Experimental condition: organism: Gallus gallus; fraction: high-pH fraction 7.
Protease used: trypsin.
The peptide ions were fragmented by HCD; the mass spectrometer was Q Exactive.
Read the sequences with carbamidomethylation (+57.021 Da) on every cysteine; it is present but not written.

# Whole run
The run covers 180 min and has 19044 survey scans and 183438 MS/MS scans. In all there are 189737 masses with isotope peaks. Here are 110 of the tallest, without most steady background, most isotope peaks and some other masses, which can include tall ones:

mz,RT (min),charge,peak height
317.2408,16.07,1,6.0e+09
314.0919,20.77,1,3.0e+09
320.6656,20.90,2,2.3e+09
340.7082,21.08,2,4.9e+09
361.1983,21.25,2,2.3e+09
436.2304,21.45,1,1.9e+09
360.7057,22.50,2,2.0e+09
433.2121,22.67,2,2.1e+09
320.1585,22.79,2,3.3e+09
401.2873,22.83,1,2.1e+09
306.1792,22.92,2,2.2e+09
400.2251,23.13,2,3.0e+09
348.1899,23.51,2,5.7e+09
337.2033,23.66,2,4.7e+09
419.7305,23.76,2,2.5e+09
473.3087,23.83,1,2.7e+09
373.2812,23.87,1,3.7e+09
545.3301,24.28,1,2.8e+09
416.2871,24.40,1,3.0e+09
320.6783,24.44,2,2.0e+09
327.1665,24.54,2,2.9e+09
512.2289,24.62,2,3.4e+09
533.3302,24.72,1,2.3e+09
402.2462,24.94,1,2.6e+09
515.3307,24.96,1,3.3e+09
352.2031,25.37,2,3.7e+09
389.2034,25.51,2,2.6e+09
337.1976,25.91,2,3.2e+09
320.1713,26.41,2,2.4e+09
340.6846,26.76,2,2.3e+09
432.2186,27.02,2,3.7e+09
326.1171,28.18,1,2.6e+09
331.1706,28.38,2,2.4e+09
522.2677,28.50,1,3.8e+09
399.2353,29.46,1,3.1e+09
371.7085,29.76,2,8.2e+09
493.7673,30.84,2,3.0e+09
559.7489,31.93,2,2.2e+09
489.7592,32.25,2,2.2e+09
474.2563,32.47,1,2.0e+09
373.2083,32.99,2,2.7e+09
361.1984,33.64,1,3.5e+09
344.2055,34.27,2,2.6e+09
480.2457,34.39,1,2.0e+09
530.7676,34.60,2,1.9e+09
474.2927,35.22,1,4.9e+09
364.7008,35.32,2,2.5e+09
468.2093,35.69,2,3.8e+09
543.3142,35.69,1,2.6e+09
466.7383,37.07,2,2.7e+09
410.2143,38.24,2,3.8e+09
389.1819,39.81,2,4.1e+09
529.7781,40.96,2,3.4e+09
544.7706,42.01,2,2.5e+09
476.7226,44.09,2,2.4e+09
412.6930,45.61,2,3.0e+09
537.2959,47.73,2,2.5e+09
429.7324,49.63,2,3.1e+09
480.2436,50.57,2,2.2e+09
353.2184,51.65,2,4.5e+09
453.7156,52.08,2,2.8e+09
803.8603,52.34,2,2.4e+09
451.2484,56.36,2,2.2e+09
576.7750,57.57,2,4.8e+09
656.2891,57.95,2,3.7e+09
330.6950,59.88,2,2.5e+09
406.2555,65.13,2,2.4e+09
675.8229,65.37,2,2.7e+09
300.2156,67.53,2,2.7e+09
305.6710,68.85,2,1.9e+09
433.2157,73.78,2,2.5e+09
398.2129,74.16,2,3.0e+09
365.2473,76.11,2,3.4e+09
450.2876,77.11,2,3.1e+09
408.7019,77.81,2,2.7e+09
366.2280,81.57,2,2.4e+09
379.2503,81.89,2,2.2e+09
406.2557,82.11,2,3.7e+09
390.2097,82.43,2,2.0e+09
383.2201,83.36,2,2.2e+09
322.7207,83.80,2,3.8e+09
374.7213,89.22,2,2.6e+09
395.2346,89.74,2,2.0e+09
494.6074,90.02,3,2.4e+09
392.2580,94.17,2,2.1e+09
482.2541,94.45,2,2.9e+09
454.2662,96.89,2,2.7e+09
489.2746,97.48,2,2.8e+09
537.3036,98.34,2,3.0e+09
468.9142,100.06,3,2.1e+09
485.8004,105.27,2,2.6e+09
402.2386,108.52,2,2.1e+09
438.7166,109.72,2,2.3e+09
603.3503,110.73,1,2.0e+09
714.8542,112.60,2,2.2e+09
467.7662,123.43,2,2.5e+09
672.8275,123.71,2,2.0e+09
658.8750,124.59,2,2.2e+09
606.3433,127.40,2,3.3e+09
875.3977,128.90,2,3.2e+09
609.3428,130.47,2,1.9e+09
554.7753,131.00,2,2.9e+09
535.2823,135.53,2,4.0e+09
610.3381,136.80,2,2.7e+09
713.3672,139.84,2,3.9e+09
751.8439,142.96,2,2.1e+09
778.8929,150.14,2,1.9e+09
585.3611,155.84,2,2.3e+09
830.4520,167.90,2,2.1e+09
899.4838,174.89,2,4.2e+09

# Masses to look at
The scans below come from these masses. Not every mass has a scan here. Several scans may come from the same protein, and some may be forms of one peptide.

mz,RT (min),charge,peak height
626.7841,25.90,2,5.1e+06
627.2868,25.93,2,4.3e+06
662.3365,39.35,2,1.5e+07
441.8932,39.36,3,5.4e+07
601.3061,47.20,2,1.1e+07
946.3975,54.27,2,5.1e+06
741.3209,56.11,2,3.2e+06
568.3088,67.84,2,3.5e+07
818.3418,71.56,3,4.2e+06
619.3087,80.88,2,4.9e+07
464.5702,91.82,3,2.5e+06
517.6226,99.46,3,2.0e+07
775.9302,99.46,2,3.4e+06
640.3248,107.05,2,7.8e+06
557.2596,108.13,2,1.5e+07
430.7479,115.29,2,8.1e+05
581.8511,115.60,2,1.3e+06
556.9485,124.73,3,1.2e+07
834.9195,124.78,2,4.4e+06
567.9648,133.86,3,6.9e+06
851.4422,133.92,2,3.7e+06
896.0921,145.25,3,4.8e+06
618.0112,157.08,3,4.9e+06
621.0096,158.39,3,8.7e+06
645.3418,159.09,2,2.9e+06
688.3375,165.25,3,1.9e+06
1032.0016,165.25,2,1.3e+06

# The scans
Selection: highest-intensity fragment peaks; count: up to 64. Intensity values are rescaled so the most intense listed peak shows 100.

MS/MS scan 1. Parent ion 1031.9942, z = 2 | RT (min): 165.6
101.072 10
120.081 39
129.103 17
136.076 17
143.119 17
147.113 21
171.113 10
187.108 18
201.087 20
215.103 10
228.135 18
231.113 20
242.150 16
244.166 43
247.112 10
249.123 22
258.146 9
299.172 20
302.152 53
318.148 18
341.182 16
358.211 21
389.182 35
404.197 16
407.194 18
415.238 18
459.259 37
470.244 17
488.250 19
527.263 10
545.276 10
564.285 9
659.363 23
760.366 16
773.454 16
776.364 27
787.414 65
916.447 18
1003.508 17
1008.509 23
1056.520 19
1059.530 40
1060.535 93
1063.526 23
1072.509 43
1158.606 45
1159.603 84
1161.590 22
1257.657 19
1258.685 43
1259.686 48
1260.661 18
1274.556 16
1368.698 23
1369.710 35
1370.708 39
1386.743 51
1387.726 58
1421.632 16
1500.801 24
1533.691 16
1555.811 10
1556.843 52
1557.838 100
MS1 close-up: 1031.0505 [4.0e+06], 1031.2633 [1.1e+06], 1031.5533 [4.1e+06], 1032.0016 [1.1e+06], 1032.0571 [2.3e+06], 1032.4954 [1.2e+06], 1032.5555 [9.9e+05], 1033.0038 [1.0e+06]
Leading candidate: MGLLVQFSDPAQPDM[Oxidation]ELR
ID confidence: high, 90%
Fragment matches:
  101.072 immonium Q
  120.081 immonium F
  302.152 b3
  415.238 b4
  564.285 y4
  776.364 y6
  1008.509 y9-CH4SO
  1072.509 y9
  1159.603 b11
  1274.556 y11
  1421.632 y12
Apparently also in the isolation window: FTASVGIQVVGDDLTVTNPK (2+, m/z 1031.05): y1 147.113, y2 244.166, b2 249.123, y3 358.211, b4 407.194, y4 459.259, y10 1059.530, y11 1158.606

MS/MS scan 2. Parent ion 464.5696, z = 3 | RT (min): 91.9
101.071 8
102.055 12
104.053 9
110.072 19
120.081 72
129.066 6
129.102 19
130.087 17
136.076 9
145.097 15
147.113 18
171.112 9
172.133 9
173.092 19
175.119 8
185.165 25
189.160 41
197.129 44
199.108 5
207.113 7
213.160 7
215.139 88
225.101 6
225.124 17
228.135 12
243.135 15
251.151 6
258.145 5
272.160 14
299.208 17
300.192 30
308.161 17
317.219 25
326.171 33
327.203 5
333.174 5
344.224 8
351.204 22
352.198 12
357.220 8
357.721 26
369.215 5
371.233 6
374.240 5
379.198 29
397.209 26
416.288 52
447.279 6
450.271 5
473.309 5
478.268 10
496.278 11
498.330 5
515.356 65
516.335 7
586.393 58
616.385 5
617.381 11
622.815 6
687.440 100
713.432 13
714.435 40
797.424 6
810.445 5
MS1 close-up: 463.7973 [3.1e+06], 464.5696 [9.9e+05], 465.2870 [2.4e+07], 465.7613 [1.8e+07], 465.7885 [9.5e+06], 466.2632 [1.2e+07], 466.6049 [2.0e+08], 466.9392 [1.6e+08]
Leading candidate: FSEAFHQVLGEK
ID confidence: low, 60%
Fragment matches:
  101.071 immonium Q
  102.055 immonium E
  110.072 immonium H
  120.081 immonium F
  129.102 y1-H2O
  130.087 y1-NH3
  147.113 y1
  207.113 a2
  258.145 y2-H2O
  333.174 y3
  397.209 y7-NH3^2
  622.815 y11^2
  810.445 y7

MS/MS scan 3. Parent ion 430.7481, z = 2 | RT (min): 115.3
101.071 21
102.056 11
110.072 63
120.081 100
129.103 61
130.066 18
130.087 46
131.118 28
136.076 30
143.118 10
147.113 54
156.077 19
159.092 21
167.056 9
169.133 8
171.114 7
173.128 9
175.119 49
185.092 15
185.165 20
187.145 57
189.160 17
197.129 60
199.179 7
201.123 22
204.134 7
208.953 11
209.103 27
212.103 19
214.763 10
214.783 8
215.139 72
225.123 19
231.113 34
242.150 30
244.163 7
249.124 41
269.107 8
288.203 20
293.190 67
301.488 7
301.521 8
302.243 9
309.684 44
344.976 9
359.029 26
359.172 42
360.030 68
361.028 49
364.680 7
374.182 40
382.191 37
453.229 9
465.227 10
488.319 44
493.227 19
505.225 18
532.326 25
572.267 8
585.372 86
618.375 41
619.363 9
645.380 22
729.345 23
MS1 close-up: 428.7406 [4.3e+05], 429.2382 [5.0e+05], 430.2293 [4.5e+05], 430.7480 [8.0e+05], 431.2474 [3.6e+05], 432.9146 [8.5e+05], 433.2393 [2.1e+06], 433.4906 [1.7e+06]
Leading candidate: no confident match

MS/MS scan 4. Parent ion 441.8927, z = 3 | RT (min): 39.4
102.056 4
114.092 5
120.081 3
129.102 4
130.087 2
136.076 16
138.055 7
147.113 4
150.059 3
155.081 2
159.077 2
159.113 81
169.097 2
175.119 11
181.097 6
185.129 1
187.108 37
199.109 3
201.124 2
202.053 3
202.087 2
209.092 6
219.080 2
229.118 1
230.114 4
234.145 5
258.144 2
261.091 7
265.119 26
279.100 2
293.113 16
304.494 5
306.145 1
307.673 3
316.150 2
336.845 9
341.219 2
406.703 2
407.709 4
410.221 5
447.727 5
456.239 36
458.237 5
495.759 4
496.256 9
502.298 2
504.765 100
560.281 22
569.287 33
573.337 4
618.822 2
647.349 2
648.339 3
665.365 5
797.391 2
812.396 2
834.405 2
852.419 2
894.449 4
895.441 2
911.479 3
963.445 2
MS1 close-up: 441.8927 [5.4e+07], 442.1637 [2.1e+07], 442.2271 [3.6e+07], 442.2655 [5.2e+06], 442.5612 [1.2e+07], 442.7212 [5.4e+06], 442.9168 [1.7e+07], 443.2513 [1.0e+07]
Leading candidate: SVEPPAERPGER
ID confidence: very high, 99%
Fragment matches:
  102.056 immonium E
  155.081 PG internal
  159.113 a2
  169.097 b2-H2O
  175.119 y1
  181.097 y3^2
  187.108 b2
  201.124 VE-CO internal
  229.118 VE internal
  307.673 y5^2
  316.150 b3
  336.845 y9^3
  407.709 y7^2
  447.727 y8-NH3^2
  456.239 y8^2
  458.237 y4
  495.759 y9-H2O^2
  496.256 y9-NH3^2
  504.765 y9^2
  560.281 y10-H2O^2
  569.287 y10^2
  618.822 y11^2
  797.391 y7-NH3
  894.449 y8-NH3
  911.479 y8

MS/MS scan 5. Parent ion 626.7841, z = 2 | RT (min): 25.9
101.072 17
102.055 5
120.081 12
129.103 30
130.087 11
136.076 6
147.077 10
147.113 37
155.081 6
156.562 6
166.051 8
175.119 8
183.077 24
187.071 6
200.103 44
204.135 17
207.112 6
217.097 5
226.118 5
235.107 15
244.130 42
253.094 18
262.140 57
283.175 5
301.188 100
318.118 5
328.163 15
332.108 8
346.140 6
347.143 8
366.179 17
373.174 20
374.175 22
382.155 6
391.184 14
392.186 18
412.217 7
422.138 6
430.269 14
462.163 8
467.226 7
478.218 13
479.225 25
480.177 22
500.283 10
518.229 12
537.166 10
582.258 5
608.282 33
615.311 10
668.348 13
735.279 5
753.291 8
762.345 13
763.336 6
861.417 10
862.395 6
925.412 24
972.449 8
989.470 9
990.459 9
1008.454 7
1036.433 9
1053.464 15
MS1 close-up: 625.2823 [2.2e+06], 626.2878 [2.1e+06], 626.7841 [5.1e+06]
Leading candidate: AQQYM[Oxidation]DAQPGK
ID confidence: very high, 99%
Fragment matches:
  101.072 immonium Q
  129.103 y1-H2O
  130.087 y1-NH3
  136.076 immonium Y
  147.113 y1
  183.077 b2-NH3
  200.103 b2
  204.135 y2
  283.175 y3-H2O
  301.188 y3
  328.163 b3
  412.217 y4-NH3
  462.163 M[Oxidation]DAQ internal
  500.283 y5
  518.229 y9-H2O^2
  582.258 y10-H2O^2
  615.311 y6
  735.279 b6-H2O
  753.291 b6
  762.345 y7
  861.417 y8-CH4SO
  925.412 y8
  989.470 y9-CH4SO
  1036.433 y9-NH3
  1053.464 y9

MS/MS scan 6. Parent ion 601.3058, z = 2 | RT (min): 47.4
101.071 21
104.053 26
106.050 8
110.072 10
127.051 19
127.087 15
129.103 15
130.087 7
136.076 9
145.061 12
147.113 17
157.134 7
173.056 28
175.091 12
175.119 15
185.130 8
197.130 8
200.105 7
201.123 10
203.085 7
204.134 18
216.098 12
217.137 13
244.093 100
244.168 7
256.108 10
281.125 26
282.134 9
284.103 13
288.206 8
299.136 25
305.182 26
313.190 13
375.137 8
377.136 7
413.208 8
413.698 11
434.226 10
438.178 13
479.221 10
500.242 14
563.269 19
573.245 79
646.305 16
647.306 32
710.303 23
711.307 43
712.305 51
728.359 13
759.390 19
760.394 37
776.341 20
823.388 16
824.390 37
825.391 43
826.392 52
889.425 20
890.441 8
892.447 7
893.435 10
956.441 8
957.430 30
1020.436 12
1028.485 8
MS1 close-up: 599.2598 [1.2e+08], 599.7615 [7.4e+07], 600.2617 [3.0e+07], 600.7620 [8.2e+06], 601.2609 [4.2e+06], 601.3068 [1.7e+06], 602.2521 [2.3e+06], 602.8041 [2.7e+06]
Leading candidate: IAQIEDEEVR
ID confidence: moderate, 70%
Fragment matches:
  101.071 immonium Q
  157.134 a2
  175.119 y1
  185.130 b2
  313.190 b3
  500.242 y8-H2O^2
  647.306 y5
  776.341 y6
  889.425 y7

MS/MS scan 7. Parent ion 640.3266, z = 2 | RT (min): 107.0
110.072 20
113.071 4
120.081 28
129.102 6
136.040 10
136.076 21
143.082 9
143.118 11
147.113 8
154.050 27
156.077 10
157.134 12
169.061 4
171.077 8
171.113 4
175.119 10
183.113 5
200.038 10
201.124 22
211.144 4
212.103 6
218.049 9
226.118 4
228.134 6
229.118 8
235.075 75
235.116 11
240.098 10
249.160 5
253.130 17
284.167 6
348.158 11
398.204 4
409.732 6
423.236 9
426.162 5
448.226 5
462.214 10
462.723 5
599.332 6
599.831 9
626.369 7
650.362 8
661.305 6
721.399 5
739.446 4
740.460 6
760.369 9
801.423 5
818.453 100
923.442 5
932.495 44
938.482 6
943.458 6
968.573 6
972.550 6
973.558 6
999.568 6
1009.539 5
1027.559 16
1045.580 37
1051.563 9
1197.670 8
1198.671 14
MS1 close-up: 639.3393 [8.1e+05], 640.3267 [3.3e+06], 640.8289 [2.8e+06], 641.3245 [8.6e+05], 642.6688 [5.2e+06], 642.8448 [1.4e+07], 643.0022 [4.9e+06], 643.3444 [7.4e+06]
Leading candidate: SM[Oxidation]INPANITFR
ID confidence: very high, 99%
Fragment matches:
  120.081 immonium F
  171.077 b2-CH4SO
  175.119 y1
  212.103 NP internal
  228.134 IN internal
  235.075 b2
  348.158 b3
  398.204 b4-CH4SO
  409.732 y7^2
  423.236 y3
  650.362 y5
  721.399 y6
  801.423 y7-NH3
  818.453 y7
  932.495 y8
  1027.559 y9-H2O
  1045.580 y9

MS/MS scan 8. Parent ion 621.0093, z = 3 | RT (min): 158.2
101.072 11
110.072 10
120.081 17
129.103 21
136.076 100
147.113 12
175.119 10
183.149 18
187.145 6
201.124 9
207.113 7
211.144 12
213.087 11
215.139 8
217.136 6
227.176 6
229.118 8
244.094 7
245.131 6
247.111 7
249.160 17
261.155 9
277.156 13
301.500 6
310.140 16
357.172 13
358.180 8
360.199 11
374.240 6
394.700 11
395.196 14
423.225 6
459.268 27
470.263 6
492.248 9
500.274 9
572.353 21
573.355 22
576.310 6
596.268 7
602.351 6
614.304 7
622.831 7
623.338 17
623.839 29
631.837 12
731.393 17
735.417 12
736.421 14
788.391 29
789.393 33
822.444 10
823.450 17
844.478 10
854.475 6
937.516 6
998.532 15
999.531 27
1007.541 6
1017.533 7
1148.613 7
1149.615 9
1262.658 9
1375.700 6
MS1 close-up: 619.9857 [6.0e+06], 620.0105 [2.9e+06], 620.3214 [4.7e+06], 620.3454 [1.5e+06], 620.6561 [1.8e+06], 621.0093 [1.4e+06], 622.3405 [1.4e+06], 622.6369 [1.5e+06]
Leading candidate: IPFKPDGVYIEEVLNK
ID confidence: very high, 99%
Fragment matches:
  120.081 immonium F
  129.103 y1-H2O
  136.076 immonium Y
  147.113 y1
  183.149 a2
  211.144 b2
  261.155 y2
  374.240 y3
  500.274 b9-H2O^2
  602.351 y5
  731.393 y6
  844.478 y7
  854.475 b8
  999.531 b9-H2O
  1007.541 y8
  1017.533 b9
  1375.700 y12

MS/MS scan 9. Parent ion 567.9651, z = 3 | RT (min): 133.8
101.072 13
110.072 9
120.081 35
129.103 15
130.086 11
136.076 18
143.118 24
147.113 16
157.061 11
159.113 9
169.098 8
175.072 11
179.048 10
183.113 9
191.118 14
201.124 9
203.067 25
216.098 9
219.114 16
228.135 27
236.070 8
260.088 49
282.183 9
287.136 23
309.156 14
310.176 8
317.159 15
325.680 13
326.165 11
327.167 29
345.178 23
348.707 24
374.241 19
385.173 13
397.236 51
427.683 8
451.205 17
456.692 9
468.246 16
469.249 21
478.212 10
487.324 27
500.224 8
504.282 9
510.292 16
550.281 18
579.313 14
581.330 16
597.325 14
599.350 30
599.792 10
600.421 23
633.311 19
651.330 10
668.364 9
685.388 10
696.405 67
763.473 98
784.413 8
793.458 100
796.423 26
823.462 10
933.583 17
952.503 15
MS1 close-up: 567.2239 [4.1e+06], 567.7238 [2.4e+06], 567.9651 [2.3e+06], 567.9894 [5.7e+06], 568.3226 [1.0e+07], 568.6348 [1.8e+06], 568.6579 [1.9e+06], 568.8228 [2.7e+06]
Leading candidate: HAQNVTVEEIISAYK
ID confidence: very high, 99%
Fragment matches:
  101.072 immonium Q
  110.072 immonium H
  129.103 y1-H2O
  130.086 y1-NH3
  136.076 immonium Y
  147.113 y1
  310.176 y2
  317.159 b6-H2O^2
  326.165 b6^2
  451.205 b4
  468.246 y4
  550.281 b5
  581.330 y5
  633.311 b6-H2O
  651.330 b6
  823.462 y7
  952.503 y8

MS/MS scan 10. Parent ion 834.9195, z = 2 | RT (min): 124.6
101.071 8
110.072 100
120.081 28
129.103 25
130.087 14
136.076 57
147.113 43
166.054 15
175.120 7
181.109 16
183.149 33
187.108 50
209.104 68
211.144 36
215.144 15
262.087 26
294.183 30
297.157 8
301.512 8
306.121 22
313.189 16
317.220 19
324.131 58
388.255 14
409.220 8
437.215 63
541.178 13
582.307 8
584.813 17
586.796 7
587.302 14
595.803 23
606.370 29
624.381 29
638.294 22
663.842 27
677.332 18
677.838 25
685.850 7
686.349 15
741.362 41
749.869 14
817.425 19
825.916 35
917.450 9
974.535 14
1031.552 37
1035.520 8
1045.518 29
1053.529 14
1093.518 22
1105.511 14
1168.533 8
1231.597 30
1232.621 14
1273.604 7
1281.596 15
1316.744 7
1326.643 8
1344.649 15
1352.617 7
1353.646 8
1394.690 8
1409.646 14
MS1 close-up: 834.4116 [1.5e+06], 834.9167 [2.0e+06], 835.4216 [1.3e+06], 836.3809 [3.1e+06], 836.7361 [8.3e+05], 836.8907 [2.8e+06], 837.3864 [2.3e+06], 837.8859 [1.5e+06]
Leading candidate: GLGDTGHGWSEALAGIK
ID confidence: very high, 99%
Fragment matches:
  110.072 immonium H
  129.103 y1-H2O
  130.087 y1-NH3
  147.113 y1
  313.189 ALAG internal
  317.220 y3
  388.255 y4
  584.813 y11^2
  638.294 b7
  663.842 y13^2
  741.362 y15-NH3^2
  749.869 y15^2
  825.916 p-H2O^2
  974.535 y9
  1031.552 y10
  1281.596 b13
  1352.617 b14
  1409.646 b15

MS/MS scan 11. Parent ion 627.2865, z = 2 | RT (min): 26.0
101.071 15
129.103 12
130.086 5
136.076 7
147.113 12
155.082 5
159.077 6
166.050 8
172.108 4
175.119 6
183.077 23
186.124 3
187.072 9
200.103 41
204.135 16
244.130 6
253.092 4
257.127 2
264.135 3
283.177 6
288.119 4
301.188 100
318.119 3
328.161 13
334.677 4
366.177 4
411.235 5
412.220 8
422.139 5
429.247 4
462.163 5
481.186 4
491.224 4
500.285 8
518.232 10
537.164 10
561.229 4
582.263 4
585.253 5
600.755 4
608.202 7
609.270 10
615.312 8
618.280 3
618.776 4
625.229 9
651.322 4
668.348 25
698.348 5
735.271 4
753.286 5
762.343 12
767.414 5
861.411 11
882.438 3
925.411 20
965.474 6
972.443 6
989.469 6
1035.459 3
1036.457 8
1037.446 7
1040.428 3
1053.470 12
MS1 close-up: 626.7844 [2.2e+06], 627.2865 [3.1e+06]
Leading candidate: AQQYM[Oxidation]DAQPGK as its M+1 isotope
ID confidence: very high, 99%
Fragment matches:
  101.071 immonium Q
  129.103 y1-H2O
  130.086 y1-NH3
  136.076 immonium Y
  147.113 y1
  155.082 PG internal
  159.077 DA-CO internal
  172.108 a2
  183.077 b2-NH3
  186.124 y2-H2O
  187.072 DA internal
  200.103 b2
  204.135 y2
  257.127 QQ internal
  283.177 y3-H2O
  301.188 y3
  328.161 b3
  411.235 y4-H2O
  412.220 y4-NH3
  429.247 y4
  462.163 M[Oxidation]DAQ internal
  491.224 b4
  500.285 y5
  518.232 y9-H2O^2
  582.263 y10-H2O^2
  615.312 y6
  698.348 y7-CH4SO
  735.271 b6-H2O
  753.286 b6
  762.343 y7
  861.411 y8-CH4SO
  925.411 y8
  989.469 y9-CH4SO
  1035.459 y9-H2O
  1036.457 y9-H2O iso1
  1053.470 y9

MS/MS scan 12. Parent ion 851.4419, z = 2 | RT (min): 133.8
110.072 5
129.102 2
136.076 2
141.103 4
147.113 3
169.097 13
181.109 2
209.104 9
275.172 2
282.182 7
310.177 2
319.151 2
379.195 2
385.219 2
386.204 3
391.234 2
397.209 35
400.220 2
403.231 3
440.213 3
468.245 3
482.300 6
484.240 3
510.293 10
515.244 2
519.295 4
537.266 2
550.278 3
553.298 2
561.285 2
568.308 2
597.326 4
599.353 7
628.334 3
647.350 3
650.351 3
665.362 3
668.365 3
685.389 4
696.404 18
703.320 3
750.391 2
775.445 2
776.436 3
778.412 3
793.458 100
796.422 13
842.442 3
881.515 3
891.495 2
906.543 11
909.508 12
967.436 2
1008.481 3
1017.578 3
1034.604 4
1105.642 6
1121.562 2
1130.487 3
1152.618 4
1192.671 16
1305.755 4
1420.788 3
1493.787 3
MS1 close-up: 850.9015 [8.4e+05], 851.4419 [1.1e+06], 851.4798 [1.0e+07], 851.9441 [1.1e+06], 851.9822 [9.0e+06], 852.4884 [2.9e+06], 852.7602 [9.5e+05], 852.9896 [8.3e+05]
The same neutral mass as scan 9, at another charge and at about the same time. The peaks in common include scan 9's b5, y1, y2 and y4.
Leading candidate: HAQNVTVEEIISAYK
ID confidence: high, 90%
Fragment matches:
  110.072 immonium H
  129.102 y1-H2O
  136.076 immonium Y
  147.113 y1
  181.109 a2
  209.104 b2
  310.177 y2
  319.151 b3-H2O
  403.231 y7-H2O^2
  468.245 y4
  550.278 b5
  561.285 b10^2
  750.391 b7
  842.442 p-H2O^2
  1008.481 b9
  1121.562 b10
  1152.618 y10
  1493.787 y13

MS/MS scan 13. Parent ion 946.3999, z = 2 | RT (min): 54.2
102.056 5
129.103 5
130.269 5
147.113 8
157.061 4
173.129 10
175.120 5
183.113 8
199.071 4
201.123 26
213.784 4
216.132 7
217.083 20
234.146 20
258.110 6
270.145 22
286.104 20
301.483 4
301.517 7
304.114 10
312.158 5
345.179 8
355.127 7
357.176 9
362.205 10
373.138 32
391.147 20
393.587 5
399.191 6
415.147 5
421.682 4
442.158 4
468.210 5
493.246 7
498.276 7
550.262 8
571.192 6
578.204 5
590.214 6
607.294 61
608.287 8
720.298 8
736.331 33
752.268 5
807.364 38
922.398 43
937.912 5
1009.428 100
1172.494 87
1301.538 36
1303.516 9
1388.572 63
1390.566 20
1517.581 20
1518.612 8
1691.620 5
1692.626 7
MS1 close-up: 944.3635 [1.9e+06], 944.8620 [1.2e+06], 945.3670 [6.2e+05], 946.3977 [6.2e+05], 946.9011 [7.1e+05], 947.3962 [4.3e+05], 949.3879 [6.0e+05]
Leading candidate: ISSSESEYSDAEGGMQSK
ID confidence: very high, 99%
Fragment matches:
  102.056 immonium E
  129.103 y1-H2O
  147.113 y1
  173.129 a2
  183.113 b2-H2O
  199.071 SE-H2O internal
  201.123 b2
  216.132 y2-H2O
  217.083 SE internal
  234.146 y2
  258.110 AEG internal
  270.145 b3-H2O
  286.104 SSE-H2O internal
  304.114 SSE internal
  345.179 y3-NH3
  357.176 b4-H2O
  362.205 y3
  373.138 DAEG internal
  391.147 SSSE internal
  493.246 y4
  550.262 y5
  607.294 y6
  720.298 b7
  736.331 y7
  807.364 y8
  922.398 y9
  1009.428 y10
  1172.494 y11
  1301.538 y12
  1388.572 y13

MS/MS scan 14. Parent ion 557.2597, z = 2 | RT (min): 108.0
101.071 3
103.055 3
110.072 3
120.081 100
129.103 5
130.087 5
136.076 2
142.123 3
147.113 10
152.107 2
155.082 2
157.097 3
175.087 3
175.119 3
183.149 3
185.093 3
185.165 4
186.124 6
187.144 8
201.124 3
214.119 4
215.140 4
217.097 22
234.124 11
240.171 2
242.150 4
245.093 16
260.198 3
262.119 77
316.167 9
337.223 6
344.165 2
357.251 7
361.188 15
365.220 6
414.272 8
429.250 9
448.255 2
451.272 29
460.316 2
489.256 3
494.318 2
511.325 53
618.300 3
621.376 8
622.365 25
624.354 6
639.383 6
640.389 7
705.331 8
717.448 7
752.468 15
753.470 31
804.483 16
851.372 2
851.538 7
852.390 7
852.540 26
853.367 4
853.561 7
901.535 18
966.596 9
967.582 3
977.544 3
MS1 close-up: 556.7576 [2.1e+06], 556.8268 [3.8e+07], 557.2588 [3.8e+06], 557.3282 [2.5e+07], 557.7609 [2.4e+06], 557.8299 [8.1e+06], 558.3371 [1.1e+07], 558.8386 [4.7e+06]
Leading candidate: FNFSEQWR
ID confidence: moderate, 75%
Fragment matches:
  101.071 immonium Q
  120.081 immonium F
  175.119 y1
  234.124 a2
  245.093 b2-NH3
  262.119 b2
  489.256 y3
  618.300 y4
  705.331 y5
  852.390 y6
Apparently also in the isolation window: FNVIQPGPIK (2+, m/z 556.83): y1 147.113, y2 260.198, y3 357.251, b3 361.188, y4 414.272, y5 511.325, y6 639.383, y7 752.468, y8 851.538

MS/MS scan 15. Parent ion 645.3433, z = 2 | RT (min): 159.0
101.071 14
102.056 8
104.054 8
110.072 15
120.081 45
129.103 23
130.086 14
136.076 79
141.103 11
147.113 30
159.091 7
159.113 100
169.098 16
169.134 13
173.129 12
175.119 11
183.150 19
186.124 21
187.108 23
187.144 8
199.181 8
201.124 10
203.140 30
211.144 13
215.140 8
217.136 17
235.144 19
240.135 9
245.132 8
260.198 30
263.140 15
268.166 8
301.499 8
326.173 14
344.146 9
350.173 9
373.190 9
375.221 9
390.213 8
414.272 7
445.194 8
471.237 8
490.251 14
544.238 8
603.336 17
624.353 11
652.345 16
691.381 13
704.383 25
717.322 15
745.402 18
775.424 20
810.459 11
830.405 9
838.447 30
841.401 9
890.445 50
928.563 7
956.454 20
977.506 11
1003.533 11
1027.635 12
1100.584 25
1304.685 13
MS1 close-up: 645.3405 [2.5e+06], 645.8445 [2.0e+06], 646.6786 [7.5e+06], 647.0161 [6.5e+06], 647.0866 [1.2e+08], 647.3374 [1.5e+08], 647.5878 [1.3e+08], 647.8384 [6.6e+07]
Leading candidate: IMQTDQLGSLLA
ID confidence: moderate, 80%
Fragment matches:
  101.071 immonium Q
  104.054 immonium M
  203.140 y2
  217.136 a2
  245.132 b2
  373.190 b3
  717.322 b6
  830.405 b7
  956.454 b9-H2O

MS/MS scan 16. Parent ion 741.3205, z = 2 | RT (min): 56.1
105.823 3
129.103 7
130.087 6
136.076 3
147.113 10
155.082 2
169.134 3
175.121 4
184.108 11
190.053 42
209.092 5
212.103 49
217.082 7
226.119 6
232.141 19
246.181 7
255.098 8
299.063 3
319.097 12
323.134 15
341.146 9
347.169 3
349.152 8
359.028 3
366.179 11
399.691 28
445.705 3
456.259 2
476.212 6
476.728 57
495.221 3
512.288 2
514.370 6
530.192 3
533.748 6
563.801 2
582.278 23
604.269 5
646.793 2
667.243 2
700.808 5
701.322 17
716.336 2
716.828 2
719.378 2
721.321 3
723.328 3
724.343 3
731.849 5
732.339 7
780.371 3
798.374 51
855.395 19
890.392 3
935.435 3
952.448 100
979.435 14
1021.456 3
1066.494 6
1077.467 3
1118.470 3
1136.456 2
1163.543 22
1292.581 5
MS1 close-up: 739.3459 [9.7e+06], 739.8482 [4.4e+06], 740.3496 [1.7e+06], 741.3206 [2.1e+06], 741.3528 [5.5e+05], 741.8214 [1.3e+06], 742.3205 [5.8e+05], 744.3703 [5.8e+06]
Leading candidate: [Acetyl]-M[Oxidation]EPNPGPPGAEDGR
ID confidence: very high, 99%
Fragment matches:
  155.082 PG internal
  175.121 y1
  184.108 PN-CO internal
  190.053 b1
  212.103 PN internal
  226.119 PGA internal
  232.141 y2
  255.098 b2-CH4SO
  319.097 b2
  323.134 EPN-H2O internal
  341.146 EPN internal
  347.169 y3
  366.179 PNPG internal
  399.691 y8^2
  476.212 y4
  476.728 y10^2
  530.192 b4
  533.748 y11^2
  582.278 y12^2
  604.269 y6
  646.793 y13^2
  667.243 b6-NH3
  701.322 y7
  780.371 y8-H2O
  798.374 y8
  855.395 y9
  952.448 y10
  1066.494 y11
  1163.543 y12
  1292.581 y13

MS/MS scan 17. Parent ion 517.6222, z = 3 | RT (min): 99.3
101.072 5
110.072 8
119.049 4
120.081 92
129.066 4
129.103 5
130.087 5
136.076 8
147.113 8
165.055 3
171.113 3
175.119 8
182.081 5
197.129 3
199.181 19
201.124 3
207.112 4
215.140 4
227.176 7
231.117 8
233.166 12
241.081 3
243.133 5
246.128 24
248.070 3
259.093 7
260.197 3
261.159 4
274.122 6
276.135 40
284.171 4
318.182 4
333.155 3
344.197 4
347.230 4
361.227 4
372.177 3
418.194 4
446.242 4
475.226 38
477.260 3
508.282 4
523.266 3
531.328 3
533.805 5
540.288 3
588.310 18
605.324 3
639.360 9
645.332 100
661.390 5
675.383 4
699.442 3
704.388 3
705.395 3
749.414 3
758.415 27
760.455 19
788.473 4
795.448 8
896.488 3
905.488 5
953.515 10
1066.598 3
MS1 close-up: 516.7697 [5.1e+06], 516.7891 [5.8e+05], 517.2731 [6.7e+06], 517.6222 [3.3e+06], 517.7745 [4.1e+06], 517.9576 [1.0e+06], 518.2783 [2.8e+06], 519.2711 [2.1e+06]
Leading candidate: LLEELGTGVVQQHK
ID confidence: very high, 99%
Fragment matches:
  101.072 immonium Q
  110.072 immonium H
  129.103 y1-H2O
  130.087 y1-NH3
  147.113 y1
  199.181 a2
  227.176 b2
  284.171 y2
  477.260 y9^2
  523.266 y4-NH3
  533.805 y10^2
  540.288 y4
  639.360 y5
  795.448 y7
  896.488 y8
  953.515 y9
  1066.598 y10

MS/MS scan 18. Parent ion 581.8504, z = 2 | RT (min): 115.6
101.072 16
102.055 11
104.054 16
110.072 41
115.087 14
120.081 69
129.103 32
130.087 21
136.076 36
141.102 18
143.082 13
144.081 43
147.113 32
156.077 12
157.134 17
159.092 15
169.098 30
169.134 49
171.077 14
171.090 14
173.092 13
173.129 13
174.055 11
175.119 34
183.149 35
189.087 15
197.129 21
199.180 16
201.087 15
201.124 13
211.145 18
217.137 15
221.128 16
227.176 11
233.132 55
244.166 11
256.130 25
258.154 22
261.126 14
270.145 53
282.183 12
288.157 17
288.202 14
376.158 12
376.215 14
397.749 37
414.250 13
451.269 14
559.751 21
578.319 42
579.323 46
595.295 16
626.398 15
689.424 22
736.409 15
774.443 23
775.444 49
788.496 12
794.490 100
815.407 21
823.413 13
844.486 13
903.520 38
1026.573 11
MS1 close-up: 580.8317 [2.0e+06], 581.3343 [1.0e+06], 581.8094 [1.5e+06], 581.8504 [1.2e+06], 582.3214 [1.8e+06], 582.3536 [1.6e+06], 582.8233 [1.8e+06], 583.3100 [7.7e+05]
Leading candidate: SAPLPAIVPAAR
ID confidence: moderate, 65%
Fragment matches:
  175.119 y1
  256.130 b3
  397.749 y8^2
  414.250 y4
  626.398 y6
  794.490 y8

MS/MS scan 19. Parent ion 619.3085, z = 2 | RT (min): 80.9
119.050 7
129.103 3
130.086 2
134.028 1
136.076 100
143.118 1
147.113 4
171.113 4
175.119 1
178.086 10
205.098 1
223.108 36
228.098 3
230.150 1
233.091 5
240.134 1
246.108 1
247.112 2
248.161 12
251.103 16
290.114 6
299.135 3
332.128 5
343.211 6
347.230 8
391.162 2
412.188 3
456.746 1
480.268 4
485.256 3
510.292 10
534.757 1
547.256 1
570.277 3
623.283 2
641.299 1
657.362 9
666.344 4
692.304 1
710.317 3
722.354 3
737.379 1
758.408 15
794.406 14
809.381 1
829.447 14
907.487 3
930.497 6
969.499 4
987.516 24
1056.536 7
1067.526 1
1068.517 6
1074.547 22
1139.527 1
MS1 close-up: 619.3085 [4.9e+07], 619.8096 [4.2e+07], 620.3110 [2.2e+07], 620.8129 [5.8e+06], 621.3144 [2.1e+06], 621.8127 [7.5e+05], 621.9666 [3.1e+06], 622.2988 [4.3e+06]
Leading candidate: unidentified

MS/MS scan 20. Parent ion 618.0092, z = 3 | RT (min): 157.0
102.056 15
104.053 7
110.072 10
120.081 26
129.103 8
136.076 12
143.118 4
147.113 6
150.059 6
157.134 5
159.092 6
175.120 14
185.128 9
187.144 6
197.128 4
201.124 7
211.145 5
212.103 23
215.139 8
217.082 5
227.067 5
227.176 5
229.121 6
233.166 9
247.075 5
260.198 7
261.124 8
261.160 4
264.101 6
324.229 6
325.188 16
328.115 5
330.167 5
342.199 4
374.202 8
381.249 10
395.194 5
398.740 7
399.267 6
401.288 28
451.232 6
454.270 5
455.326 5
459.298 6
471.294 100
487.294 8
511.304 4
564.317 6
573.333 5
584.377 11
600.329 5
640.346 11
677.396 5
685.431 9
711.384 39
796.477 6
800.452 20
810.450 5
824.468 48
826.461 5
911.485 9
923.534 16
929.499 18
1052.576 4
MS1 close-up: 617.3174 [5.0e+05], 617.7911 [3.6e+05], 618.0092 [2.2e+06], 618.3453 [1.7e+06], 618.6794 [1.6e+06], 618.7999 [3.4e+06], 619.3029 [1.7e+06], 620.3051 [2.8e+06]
Leading candidate: FILHEALVEDTIPNIK
ID confidence: very high, 99%
Fragment matches:
  102.056 immonium E
  110.072 immonium H
  120.081 immonium F
  129.103 y1-H2O
  147.113 y1
  157.134 AL-CO internal
  185.128 AL internal
  187.144 TI-CO internal
  197.128 TI-H2O internal
  201.124 VE-CO internal
  211.145 IP internal
  212.103 PN internal
  215.139 TI internal
  217.082 DT internal
  227.176 IL internal
  229.121 VE internal
  233.166 a2
  260.198 y2
  261.160 b2
  325.188 IPN internal
  330.167 DTI internal
  451.232 LHEA internal
  454.270 y4-NH3
  471.294 y4
  511.304 b4
  584.377 y5
  640.346 b5
  685.431 y6
  711.384 b6
  796.477 a7
  800.452 y7
  824.468 b7
  911.485 y8-H2O
  923.534 b8
  929.499 y8
  1052.576 b9

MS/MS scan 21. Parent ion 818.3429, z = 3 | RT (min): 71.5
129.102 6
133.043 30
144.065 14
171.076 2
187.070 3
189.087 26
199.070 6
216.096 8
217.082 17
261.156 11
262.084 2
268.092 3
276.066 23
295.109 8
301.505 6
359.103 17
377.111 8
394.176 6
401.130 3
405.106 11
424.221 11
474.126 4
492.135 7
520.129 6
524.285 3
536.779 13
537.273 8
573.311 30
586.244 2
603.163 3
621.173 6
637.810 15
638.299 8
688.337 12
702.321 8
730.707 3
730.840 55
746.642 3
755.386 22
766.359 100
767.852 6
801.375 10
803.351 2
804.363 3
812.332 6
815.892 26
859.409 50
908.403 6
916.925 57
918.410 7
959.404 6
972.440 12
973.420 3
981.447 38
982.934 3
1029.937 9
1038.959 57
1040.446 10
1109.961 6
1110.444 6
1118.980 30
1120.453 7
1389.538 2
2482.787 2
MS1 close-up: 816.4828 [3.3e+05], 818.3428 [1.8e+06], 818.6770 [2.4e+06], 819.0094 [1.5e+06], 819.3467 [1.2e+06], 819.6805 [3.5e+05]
Leading candidate: DTCDEDSVAGESDRIDDGAVNGR
ID confidence: very high, 99%
Fragment matches:
  133.043 immonium C(cam)
  187.070 GE internal
  189.087 a2
  199.070 b2-H2O
  217.082 b2
  262.084 TC internal
  276.066 CD internal
  359.103 b3-H2O
  377.111 b3
  405.106 CDE internal
  474.126 b4-H2O
  492.135 b4
  536.779 y10^2
  573.311 y6
  637.810 y12^2
  688.337 y7
  702.321 y13^2
  730.840 y14^2
  766.359 y15^2
  812.332 p-H2O^3
  815.892 y16^2
  859.409 y17^2
  908.403 y18-NH3^2
  916.925 y18^2
  972.440 y19-H2O^2
  981.447 y19^2
  1038.959 y20^2
  1109.961 y21-H2O^2
  1118.980 y21^2

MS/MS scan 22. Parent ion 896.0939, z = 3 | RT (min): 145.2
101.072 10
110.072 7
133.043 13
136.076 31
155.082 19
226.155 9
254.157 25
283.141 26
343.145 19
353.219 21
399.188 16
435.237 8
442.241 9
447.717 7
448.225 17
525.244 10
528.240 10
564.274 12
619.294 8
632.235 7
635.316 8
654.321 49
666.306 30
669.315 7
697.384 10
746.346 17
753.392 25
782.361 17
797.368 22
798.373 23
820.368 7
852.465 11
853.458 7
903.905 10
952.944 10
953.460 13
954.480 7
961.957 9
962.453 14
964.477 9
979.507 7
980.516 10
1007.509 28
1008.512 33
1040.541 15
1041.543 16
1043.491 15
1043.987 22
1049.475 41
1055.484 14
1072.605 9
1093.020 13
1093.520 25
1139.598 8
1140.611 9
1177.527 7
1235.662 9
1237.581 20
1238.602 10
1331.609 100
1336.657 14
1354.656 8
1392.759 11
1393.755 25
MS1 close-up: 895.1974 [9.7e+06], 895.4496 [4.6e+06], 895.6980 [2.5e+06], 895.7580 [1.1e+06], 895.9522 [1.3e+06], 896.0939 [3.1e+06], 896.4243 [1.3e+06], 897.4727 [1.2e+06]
Leading candidate: AAVHSMANLCLSVPGQPCLDEPYR as its M+1 isotope
ID confidence: high, 90%
Fragment matches:
  101.072 immonium Q
  110.072 immonium H
  133.043 immonium C(cam)
  136.076 immonium Y
  283.141 PGQ internal
  435.237 y3
  448.225 b9^2
  525.244 y8^2
  528.240 b10^2
  564.274 y4
  619.294 b12-H2O^2
  666.306 y11^2
  669.315 b13-NH3^2
  746.346 b15-NH3^2
  782.361 b8
  1049.475 y8
  1055.484 b10
  1177.527 y9
  1237.581 b12-H2O
  1331.609 y11
  1336.657 b13-H2O
  1354.656 b13

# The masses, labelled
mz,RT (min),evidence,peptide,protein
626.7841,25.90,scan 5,AQQYM[Oxidation]DAQPGK,GEMIN8
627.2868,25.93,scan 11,AQQYM[Oxidation]DAQPGK as its M+1 isotope,GEMIN8
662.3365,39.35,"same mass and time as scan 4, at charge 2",SVEPPAERPGER,GEMIN8
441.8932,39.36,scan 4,SVEPPAERPGER,GEMIN8
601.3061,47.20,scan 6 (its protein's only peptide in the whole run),IAQIEDEEVR (uncertain),"fbxc-30, if the peptide is right (rests on one peptide)"
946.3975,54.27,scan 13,ISSSESEYSDAEGGMQSK,HEATR6
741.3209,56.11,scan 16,[Acetyl]-M[Oxidation]EPNPGPPGAEDGR,Protein phosphatase 1 regulatory subunit 37 (A0A8V0Y854)
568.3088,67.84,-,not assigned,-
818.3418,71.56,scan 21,DTCDEDSVAGESDRIDDGAVNGR,C2H2-type domain-containing protein (Q5F459)
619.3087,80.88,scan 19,not assigned,-
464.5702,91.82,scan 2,FSEAFHQVLGEK (uncertain),"C2H2-type domain-containing protein (Q5F459), if the peptide is right"
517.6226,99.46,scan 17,LLEELGTGVVQQHK,HEATR6
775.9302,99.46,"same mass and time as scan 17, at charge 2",LLEELGTGVVQQHK,HEATR6
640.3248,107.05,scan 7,SM[Oxidation]INPANITFR,LYPLA1
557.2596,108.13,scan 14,FNFSEQWR (uncertain),"HEATR6, if the peptide is right"
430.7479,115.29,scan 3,not assigned,-
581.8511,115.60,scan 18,SAPLPAIVPAAR (uncertain),"LYPLA1, if the peptide is right"
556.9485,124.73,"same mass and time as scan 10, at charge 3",GLGDTGHGWSEALAGIK,LYPLA1
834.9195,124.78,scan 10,GLGDTGHGWSEALAGIK,LYPLA1
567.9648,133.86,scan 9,HAQNVTVEEIISAYK,Protein phosphatase 1 regulatory subunit 37 (A0A8V0Y854)
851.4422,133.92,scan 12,HAQNVTVEEIISAYK,Protein phosphatase 1 regulatory subunit 37 (A0A8V0Y854)
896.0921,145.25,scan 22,AAVHSMANLCLSVPGQPCLDEPYR as its M+1 isotope,HEATR6
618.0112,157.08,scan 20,FILHEALVEDTIPNIK,OGFRL1
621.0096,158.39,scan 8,IPFKPDGVYIEEVLNK,OGFRL1
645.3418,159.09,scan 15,IMQTDQLGSLLA (uncertain),"HEATR6, if the peptide is right"
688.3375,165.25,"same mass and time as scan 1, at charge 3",MGLLVQFSDPAQPDM[Oxidation]ELR,HEATR6
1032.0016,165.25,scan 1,MGLLVQFSDPAQPDM[Oxidation]ELR,HEATR6

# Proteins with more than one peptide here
- Scans 1, 13, 17 and 22: 4 peptides of HEAT repeat-containing protein 6 (HEATR6, A0A8V1AKP8). These scans cover residues 193-210, 212-235, 417-434 and 758-771 of its 1197 residues. Scans 14 and 15 may belong here too.
- Scans 4, 5 and 11: 2 peptides of Gem nuclear organelle associated protein 8 (GEMIN8, A0A8V0X5C0). These scans cover residues 88-98 and 197-208 of its 254 residues.
- Scans 7 and 10: 2 peptides of Acyl-protein thioesterase 1 (LYPLA1, A0A1D5P263). These scans cover residues 29-45 and 190-200 of its 229 residues. Scan 18 may belong here too.
- Scans 8 and 20: 2 peptides of Opioid growth factor receptor like 1 (OGFRL1, A0A8V0XD65). These scans cover residues 152-167 and 285-300 of its 506 residues.
- Scans 9, 12 and 16: 2 peptides of Protein phosphatase 1 regulatory subunit 37 (A0A8V0Y854). These scans cover residues 1-14 and 43-57 of its 477 residues.